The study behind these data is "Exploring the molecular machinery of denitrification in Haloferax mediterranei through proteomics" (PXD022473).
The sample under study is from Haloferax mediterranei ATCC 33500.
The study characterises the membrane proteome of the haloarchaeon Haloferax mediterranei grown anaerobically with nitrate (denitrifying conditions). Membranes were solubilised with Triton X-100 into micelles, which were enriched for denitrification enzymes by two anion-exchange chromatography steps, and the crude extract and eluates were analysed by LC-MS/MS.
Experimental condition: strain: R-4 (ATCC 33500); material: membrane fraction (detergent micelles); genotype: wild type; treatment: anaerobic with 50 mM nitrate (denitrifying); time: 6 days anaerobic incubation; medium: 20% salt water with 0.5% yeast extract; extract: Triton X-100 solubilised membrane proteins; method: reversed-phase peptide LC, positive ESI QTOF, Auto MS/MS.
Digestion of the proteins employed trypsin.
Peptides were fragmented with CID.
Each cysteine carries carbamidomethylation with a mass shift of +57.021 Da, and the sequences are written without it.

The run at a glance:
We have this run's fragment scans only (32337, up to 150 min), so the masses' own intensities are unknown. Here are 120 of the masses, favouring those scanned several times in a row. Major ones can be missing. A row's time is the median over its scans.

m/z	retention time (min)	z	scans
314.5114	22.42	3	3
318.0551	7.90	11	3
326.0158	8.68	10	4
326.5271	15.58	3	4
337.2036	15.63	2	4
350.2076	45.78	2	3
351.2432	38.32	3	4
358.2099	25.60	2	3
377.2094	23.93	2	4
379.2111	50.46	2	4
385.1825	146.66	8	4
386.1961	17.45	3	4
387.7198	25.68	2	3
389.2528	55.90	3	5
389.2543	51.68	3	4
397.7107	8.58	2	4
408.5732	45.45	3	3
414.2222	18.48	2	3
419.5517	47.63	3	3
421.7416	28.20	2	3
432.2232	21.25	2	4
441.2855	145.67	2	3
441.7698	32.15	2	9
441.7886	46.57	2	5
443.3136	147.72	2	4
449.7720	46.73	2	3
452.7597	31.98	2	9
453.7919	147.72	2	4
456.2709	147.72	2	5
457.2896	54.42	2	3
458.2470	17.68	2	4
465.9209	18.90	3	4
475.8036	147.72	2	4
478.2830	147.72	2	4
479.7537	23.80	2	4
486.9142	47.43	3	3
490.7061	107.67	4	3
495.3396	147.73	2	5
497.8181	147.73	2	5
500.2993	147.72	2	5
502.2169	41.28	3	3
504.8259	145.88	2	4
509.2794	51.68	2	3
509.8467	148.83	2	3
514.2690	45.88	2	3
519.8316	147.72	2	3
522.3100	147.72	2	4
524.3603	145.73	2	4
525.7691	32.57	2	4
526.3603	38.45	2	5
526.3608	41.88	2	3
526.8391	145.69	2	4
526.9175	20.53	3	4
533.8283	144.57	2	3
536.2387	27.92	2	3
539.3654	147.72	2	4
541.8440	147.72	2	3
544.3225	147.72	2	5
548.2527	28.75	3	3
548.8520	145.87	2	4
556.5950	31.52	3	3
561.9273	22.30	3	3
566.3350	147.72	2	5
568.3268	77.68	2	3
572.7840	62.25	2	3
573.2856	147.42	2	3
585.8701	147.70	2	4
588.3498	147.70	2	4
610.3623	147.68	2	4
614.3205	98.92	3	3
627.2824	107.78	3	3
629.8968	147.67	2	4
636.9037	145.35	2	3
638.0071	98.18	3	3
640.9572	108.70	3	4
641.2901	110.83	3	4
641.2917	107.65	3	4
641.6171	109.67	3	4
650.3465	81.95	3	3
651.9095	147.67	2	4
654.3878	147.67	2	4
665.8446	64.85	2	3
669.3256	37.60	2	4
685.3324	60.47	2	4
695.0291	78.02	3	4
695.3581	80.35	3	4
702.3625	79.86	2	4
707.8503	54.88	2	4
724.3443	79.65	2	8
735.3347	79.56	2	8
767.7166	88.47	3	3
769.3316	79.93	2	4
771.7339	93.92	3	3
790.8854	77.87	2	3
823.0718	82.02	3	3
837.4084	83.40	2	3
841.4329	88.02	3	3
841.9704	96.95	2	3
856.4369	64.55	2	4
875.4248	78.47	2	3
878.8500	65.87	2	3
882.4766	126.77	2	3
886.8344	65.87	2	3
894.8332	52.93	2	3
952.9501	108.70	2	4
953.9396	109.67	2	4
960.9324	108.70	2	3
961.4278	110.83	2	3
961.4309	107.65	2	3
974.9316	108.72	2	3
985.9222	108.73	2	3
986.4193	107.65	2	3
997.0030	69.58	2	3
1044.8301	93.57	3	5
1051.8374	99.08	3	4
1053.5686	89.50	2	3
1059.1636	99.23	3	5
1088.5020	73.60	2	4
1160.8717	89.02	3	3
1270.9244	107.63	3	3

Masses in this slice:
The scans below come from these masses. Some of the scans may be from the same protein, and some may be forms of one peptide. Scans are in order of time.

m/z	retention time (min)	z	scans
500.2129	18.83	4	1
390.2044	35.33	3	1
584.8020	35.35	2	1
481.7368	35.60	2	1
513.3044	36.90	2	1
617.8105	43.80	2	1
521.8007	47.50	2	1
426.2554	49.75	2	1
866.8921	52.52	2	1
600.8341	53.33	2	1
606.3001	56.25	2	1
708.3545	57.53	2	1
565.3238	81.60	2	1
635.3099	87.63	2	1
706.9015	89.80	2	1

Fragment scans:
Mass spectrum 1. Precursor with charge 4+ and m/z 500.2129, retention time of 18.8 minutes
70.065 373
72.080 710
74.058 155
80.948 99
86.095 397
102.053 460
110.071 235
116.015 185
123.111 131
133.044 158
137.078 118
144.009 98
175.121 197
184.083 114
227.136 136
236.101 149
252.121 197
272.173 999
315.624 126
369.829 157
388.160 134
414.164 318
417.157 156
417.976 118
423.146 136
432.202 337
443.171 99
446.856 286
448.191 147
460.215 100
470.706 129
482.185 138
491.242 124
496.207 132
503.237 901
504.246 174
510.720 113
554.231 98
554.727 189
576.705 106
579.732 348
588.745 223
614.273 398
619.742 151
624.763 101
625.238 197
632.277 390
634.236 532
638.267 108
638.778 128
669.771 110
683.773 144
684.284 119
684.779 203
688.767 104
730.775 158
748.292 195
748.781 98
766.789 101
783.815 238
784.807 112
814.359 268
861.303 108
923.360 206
Fragment assignments: 175.121 = y_1+, 272.173 = y_2+, 432.202 = y_3+, 503.237 = y_4+, 252.121 = y_4++, 632.277 = y_5+, 388.160 = b_3+, 923.360 = b_7+, 510.720 = b_8++, 554.231 = b_9++, 634.236 = b_10++, 683.773 = b_11++, 748.292 = b_12++, 783.815 = b_13++, 614.273 = y_5-H2O+, 625.238 = b_10-H2O++, 70.065 = P immonium, 72.080 = V immonium, 74.058 = T immonium, 86.095 = L/I immonium, 102.053 = E immonium, 110.071 = H immonium, 133.044 = C(cam) immonium
Proposed sequence: ICNHCTHPSCVEACPR
Match confidence: 99%

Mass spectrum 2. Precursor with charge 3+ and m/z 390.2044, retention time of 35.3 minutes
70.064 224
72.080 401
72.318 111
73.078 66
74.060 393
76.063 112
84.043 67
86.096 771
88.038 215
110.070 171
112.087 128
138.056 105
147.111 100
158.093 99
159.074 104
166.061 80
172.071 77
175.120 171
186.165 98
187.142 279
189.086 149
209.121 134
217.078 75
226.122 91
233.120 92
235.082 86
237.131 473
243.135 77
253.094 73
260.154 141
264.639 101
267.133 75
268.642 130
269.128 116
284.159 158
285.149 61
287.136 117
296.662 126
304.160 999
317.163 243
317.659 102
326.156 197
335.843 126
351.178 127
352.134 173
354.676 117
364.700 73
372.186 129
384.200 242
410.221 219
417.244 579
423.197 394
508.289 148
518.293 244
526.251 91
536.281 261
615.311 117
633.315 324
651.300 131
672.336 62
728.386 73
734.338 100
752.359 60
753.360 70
Fragment assignments: 175.120 = y_1+, 304.160 = y_2+, 417.244 = y_3+, 518.293 = y_4+, 633.315 = y_5+, 317.163 = y_5++, 237.131 = b_2+, 423.197 = b_4+, 536.281 = b_5+, 268.642 = b_5++, 651.300 = b_6+, 326.156 = b_6++, 752.359 = b_7+, 158.093 = y_1-NH3+, 287.136 = y_2-NH3+, 615.311 = y_5-H2O+, 728.386 = y_6-H2O+, 364.700 = y_6-H2O++, 734.338 = b_7-H2O+, 508.289 = a_5+, 384.200 = precursor-H2O+++, 253.094 = int(HD), 72.080 = V immonium, 74.060 = T immonium, 84.043 = E-H2O immonium, 86.096 = L/I immonium, 88.038 = D immonium, 110.070 = H immonium, 112.087 = R-NH3 immonium
Proposed sequence: VHDALDTIER
Match confidence: 99%

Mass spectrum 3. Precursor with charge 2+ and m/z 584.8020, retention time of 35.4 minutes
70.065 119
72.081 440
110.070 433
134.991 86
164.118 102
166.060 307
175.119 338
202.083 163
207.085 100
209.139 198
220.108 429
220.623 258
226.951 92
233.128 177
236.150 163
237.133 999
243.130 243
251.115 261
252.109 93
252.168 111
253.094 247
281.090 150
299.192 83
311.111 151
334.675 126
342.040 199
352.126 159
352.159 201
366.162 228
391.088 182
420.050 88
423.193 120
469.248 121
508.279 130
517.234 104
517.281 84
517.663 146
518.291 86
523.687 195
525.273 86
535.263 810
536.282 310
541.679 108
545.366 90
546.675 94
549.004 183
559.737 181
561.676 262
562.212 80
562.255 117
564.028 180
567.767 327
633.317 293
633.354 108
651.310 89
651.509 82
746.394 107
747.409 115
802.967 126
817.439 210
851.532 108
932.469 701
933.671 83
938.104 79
Same neutral mass as scan 2, at another charge and at about the same time. Recurring here: that scan's b_2+, b_4+, b_5+, b_6+, y_1+, y_4+ and y_5+.
Fragment assignments: 175.119 = y_1+, 518.291 = y_4+, 633.317 = y_5+, 746.394 = y_6+, 817.439 = y_7+, 932.469 = y_8+, 535.263 = y_9++, 237.133 = b_2+, 352.159 = b_3+, 423.193 = b_4+, 536.282 = b_5+, 651.310 = b_6+, 209.139 = a_2+, 243.130 = int(IE), 253.094 = int(HD), 72.081 = V immonium, 110.070 = H immonium
Proposed sequence: VHDALDTIER
Match confidence: 99%

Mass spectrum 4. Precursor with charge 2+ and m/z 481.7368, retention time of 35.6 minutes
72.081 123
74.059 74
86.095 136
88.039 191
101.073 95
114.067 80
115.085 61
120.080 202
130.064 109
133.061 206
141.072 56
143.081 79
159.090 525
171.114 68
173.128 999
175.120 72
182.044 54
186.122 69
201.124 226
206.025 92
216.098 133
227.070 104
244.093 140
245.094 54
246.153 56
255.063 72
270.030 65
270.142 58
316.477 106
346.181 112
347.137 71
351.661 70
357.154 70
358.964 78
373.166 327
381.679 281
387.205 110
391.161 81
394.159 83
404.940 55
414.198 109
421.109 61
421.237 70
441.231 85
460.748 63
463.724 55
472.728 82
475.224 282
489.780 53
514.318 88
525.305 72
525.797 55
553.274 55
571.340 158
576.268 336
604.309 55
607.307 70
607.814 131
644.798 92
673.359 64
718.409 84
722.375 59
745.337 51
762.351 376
Fragment assignments: 175.120 = y_1+, 346.181 = y_4+, 475.224 = y_5+, 576.268 = y_6+, 762.351 = y_7+, 381.679 = y_7++, 201.124 = b_2+, 387.205 = b_3+, 745.337 = y_7-NH3+, 373.166 = y_7-NH3++, 173.128 = a_2+, 472.728 = precursor-H2O++, 244.093 = int(EGG), 74.059 = T immonium, 86.095 = L/I immonium, 159.090 = W immonium
Proposed sequence: SLWTEGGGR
Match confidence: 99%

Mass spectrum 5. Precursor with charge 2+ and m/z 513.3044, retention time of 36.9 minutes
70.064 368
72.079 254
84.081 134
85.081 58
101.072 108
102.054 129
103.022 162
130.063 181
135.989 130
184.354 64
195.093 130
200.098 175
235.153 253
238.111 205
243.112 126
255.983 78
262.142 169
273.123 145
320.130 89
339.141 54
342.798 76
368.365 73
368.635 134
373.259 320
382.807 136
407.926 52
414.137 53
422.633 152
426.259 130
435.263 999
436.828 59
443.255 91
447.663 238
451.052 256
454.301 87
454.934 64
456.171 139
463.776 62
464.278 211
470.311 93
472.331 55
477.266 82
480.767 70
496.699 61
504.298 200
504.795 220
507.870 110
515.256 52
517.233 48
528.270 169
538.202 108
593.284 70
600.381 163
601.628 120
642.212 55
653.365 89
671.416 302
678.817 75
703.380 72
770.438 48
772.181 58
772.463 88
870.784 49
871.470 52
Fragment assignments: 373.259 = y_3+, 472.331 = y_4+, 600.381 = y_5+, 671.416 = y_6+, 772.463 = y_7+, 435.263 = y_8++, 463.776 = y_9++, 653.365 = b_7+, 426.259 = y_8-H2O++, 504.298 = precursor-H2O++, 504.795 = precursor-NH3++, 70.064 = P immonium, 72.079 = V immonium, 101.072 = Q immonium
Proposed sequence: VGPTAQVVVR
Match confidence: 90%

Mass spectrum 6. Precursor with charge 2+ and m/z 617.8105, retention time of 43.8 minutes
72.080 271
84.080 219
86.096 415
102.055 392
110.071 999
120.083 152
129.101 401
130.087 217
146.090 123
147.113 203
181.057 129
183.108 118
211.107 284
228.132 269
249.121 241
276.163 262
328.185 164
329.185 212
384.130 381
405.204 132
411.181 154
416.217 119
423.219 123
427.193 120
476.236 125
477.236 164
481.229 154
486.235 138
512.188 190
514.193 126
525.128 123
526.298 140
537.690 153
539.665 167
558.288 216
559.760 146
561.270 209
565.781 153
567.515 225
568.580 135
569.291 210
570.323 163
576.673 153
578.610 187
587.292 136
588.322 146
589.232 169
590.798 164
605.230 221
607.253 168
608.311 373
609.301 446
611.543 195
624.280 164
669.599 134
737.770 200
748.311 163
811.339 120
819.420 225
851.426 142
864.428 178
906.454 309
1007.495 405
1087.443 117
Fragment assignments: 276.163 = y_2+, 405.204 = y_3+, 819.420 = y_7+, 906.454 = y_8+, 1007.495 = y_9+, 561.270 = y_10++, 228.132 = b_2+, 329.185 = b_3+, 416.217 = b_4+, 211.107 = b_2-NH3+, 609.301 = precursor-NH3++, 328.185 = int(LVD), 72.080 = V immonium, 86.096 = L/I immonium, 102.055 = E immonium
Proposed sequence: LNTSSLVDETR
Match confidence: 90%

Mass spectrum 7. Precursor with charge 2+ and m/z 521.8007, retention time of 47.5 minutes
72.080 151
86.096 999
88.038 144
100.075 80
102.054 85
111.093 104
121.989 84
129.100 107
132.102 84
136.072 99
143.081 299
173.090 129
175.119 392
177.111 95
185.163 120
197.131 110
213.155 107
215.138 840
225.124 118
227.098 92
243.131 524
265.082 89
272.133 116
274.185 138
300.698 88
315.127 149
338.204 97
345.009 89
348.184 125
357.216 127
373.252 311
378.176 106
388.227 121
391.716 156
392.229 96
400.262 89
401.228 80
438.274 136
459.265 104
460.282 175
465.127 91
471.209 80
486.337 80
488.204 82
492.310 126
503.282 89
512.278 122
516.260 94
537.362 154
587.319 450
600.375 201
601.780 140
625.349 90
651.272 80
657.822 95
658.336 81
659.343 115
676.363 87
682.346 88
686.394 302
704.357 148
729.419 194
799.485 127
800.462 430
Fragment assignments: 175.119 = y_1+, 274.185 = y_2+, 373.252 = y_3+, 486.337 = y_4+, 600.375 = y_5+, 300.698 = y_5++, 729.419 = y_6+, 800.462 = y_7+, 243.131 = b_2+, 392.229 = y_7-NH3++, 225.124 = b_2-H2O+, 102.054 = a_1+, 215.138 = a_2+, 315.127 = int(AEN), 72.080 = V immonium, 86.096 = L/I immonium
Proposed sequence: ELAENIVVR
Match confidence: 99%

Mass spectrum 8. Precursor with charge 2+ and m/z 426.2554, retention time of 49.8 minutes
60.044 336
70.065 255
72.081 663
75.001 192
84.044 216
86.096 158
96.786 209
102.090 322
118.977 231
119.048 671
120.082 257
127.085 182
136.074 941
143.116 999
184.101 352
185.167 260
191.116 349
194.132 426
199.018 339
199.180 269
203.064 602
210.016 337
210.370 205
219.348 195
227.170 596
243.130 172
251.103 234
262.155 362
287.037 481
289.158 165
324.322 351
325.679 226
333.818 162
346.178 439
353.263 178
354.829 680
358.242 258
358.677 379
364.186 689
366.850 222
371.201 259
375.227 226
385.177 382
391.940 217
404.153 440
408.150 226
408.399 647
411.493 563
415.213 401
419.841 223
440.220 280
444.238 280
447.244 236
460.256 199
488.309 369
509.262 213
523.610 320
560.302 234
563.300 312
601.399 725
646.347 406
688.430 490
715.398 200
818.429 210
Fragment assignments: 262.155 = y_2+, 488.309 = y_4+, 601.399 = y_5+, 688.430 = y_6+, 251.103 = b_2+, 364.186 = b_3+, 346.178 = b_3-H2O+, 60.044 = S immonium, 86.096 = L/I immonium, 136.074 = Y immonium
Proposed sequence: YSIILSR
Match confidence: 95%

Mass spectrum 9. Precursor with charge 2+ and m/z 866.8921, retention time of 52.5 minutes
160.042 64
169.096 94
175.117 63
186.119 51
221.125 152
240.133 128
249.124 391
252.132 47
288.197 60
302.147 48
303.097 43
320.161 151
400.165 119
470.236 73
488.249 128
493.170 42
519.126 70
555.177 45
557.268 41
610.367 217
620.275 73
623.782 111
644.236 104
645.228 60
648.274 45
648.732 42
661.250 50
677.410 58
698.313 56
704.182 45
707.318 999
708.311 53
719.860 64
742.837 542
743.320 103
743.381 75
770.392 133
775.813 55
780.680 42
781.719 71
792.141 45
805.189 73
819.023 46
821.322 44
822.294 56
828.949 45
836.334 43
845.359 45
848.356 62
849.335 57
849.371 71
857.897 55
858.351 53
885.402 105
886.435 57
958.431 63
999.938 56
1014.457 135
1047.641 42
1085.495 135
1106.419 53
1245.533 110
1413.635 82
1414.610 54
Fragment assignments: 175.117 = y_1+, 288.197 = y_2+, 610.367 = y_5+, 770.392 = y_6+, 1014.457 = y_8+, 1085.495 = y_9+, 1245.533 = y_10+, 1413.635 = y_12+, 707.318 = y_12++, 742.837 = y_13++, 249.124 = b_2+, 320.161 = b_3+, 488.249 = b_5+, 648.274 = b_6+, 848.356 = b_8+, 698.313 = y_12-H2O++, 302.147 = b_3-H2O+, 470.236 = b_5-H2O+, 221.125 = a_2+, 857.897 = precursor-H2O++, 169.096 = int(AP), 240.133 = int(APA), 400.165 = int(APAC), 644.236 = int(PACAED)
Proposed sequence: TFAPACAEDCPPQLR
Match confidence: 99%

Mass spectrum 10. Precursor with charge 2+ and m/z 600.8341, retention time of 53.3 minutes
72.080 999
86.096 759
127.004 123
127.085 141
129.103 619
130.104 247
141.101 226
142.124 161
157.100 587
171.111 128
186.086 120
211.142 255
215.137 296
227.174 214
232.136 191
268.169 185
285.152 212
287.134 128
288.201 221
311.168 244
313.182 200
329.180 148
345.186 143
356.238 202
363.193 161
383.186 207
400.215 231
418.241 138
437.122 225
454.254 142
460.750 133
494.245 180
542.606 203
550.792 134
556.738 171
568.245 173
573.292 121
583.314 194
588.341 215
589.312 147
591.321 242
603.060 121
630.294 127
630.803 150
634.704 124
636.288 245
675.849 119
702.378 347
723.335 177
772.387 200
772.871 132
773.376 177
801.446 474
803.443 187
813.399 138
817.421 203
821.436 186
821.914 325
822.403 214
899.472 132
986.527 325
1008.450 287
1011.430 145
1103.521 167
Fragment assignments: 702.378 = y_6+, 801.446 = y_7+, 986.527 = y_9+, 215.137 = b_2+, 329.180 = b_3+, 400.215 = b_4+, 287.134 = y_2-NH3+, 311.168 = b_3-H2O+, 383.186 = b_4-NH3+, 72.080 = V immonium, 86.096 = L/I immonium
Proposed sequence: ITNAVDAVIER
Match confidence: 90%

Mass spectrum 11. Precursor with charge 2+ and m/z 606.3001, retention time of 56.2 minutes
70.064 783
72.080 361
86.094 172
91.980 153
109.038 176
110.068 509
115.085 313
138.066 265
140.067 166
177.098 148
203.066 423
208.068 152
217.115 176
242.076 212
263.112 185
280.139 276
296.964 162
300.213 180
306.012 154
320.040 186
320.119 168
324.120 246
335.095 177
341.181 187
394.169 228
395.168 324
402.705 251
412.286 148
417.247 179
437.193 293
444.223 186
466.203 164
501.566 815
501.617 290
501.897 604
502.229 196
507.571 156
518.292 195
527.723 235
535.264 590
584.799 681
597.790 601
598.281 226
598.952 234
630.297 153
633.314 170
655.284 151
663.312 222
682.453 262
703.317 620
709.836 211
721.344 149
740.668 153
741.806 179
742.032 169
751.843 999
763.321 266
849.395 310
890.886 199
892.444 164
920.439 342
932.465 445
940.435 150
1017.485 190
Against scan 2, this peptide measures about 42.99 Da heavier. Recurring here: scan 2's y_3+, y_4+ and y_5+. Moved by the same mass: scan 2's b_4+ to 466.203.
Fragment assignments: 417.247 = y_3+, 518.292 = y_4+, 633.314 = y_5+, 932.465 = y_8+, 535.264 = y_9++, 280.139 = b_2+, 395.168 = b_3+, 466.203 = b_4+, 115.085 = a_1+, 597.790 = precursor-NH3++, 72.080 = V immonium, 86.094 = L/I immonium
Proposed sequence: (carb)-VHDALDTIER
Match confidence: 85%
Not ruled out: something else, 15%

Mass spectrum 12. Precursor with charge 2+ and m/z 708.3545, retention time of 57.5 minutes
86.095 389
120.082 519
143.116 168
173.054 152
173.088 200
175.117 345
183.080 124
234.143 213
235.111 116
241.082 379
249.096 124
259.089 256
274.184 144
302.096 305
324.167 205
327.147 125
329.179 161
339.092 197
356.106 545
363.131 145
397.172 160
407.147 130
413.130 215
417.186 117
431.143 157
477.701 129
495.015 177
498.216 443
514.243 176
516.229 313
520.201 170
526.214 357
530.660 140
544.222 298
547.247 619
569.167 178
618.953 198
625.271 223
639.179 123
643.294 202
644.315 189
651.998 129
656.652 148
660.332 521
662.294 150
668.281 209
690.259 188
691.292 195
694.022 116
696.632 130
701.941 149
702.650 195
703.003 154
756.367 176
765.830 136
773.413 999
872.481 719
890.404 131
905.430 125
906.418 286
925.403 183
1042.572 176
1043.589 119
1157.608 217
Fragment assignments: 175.117 = y_1+, 547.247 = y_4+, 660.332 = y_5+, 773.413 = y_6+, 872.481 = y_7+, 1042.572 = y_9+, 1157.608 = y_10+, 259.089 = b_2+, 431.143 = b_4+, 544.222 = b_5+, 643.294 = b_6+, 756.367 = b_7+, 241.082 = b_2-H2O+, 356.106 = b_3-H2O+, 413.130 = b_4-H2O+, 526.214 = b_5-H2O+, 625.271 = b_6-H2O+, 516.229 = a_5+, 173.054 = int(DG), 302.096 = int(EDG), 86.095 = L/I immonium
Proposed sequence: EEDGIVLIDQER
Match confidence: 99%

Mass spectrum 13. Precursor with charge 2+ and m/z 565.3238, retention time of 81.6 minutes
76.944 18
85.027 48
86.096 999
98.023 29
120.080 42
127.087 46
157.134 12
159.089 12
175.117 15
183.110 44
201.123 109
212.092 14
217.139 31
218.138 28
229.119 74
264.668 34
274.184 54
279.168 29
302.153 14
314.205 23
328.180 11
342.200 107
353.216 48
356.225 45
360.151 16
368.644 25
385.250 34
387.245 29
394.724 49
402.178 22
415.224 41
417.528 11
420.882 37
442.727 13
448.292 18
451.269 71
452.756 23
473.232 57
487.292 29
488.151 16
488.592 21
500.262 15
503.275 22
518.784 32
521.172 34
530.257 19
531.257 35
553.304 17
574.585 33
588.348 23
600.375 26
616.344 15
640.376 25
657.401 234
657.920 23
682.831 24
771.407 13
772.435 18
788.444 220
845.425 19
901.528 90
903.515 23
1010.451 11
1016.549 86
Fragment assignments: 175.117 = y_1+, 274.184 = y_2+, 487.292 = y_4+, 600.375 = y_5+, 657.401 = y_6+, 788.444 = y_7+, 394.724 = y_7++, 901.528 = y_8+, 451.269 = y_8++, 1016.549 = y_9+, 229.119 = b_2+, 342.200 = b_3+, 473.232 = b_4+, 530.257 = b_5+, 356.225 = y_3-NH3+, 640.376 = y_6-NH3+, 771.407 = y_7-NH3+, 500.262 = y_9-NH3++, 201.123 = a_2+, 314.205 = a_3+, 302.153 = int(IMG), 86.096 = L/I immonium
Proposed sequence: IDIMGINVVR
Match confidence: 99%

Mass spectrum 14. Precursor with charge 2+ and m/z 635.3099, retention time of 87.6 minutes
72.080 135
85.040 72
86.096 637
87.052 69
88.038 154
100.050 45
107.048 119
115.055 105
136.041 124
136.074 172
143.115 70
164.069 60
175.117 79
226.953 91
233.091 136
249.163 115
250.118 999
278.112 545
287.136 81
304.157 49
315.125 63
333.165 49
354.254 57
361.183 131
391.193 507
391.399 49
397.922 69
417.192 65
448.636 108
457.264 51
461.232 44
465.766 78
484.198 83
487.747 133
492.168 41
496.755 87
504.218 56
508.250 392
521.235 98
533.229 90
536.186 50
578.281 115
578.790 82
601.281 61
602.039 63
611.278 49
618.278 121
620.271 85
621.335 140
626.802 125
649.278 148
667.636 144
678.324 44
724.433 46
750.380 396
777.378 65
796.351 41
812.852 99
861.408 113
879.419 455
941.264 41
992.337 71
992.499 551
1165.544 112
Fragment assignments: 175.117 = y_1+, 304.157 = y_2+, 361.183 = y_3+, 508.250 = y_4+, 621.335 = y_5+, 750.380 = y_6+, 879.419 = y_7+, 992.499 = y_8+, 496.755 = y_8++, 578.281 = y_9++, 278.112 = b_2+, 391.193 = b_3+, 649.278 = b_5+, 287.136 = y_2-NH3+, 861.408 = y_7-H2O+, 487.747 = y_8-H2O++, 250.118 = a_2+, 626.802 = precursor-NH3++, 86.096 = L/I immonium, 136.074 = Y immonium
Proposed sequence: NYLEELFGER
Match confidence: 99%

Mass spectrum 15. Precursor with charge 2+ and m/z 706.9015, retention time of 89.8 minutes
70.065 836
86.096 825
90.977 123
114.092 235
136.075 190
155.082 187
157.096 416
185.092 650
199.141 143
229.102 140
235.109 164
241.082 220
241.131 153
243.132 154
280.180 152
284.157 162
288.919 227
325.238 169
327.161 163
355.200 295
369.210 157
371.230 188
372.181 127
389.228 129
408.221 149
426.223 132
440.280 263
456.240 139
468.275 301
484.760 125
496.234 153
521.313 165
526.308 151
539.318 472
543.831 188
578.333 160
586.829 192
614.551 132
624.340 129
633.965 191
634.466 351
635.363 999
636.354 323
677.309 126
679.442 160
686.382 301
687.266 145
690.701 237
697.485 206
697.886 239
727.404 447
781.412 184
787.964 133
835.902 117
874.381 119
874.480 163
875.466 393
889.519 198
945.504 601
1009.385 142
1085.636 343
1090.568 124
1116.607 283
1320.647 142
Fragment assignments: 727.404 = y_6+, 874.480 = y_7+, 945.504 = y_8+, 185.092 = b_2+, 355.200 = b_4+, 468.275 = b_5+, 539.318 = b_6+, 686.382 = b_7+, 521.313 = b_6-H2O+, 157.096 = a_2+, 697.886 = precursor-H2O++, 456.240 = int(EVNL), 70.065 = P immonium, 86.096 = L/I immonium
Proposed sequence: SPIGLAFPEVNLR
Match confidence: 90%

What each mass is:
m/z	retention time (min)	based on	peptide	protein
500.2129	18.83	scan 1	ICNHCTHPSCVEACPR	narH
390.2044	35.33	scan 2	VHDALDTIER	narH
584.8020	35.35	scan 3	VHDALDTIER	narH
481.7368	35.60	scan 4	SLWTEGGGR	narH
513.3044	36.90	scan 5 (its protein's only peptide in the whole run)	VGPTAQVVVR	Uncharacterized protein (I3R676) (rests on one peptide)
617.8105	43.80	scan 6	LNTSSLVDETR	Uncharacterized protein (M0J1P8)
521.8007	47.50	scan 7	ELAENIVVR	Uncharacterized protein (M0J1P8)
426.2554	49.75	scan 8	YSIILSR	Uncharacterized protein (M0J1P8)
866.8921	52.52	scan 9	TFAPACAEDCPPQLR	narH
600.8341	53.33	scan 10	ITNAVDAVIER	Uncharacterized protein (M0J1P8)
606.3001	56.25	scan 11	(carb)-VHDALDTIER	narH
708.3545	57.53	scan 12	EEDGIVLIDQER	narH
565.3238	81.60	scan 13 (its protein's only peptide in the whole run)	IDIMGINVVR	Ester cyclase (M0J7W8) (rests on one peptide)
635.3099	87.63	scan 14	NYLEELFGER	narH
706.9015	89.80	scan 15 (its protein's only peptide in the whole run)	SPIGLAFPEVNLR	DUF2071 domain-containing protein (I3R364) (rests on one peptide)

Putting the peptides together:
- Scans 1, 2, 3, 4, 9, 11, 12 and 14: 6 peptides of Respiratory nitrate reductase subunit beta (narH, I3R9M8). These scans cover residues 41-49, 147-162, 169-180, 224-238 and 299-318 of its 352 residues.
- Scans 6, 7, 8 and 10: 4 peptides of Uncharacterized protein (BM92_09445, M0J1P8). These scans cover residues 63-73, 110-118, 181-187 and 304-314 of its 744 residues.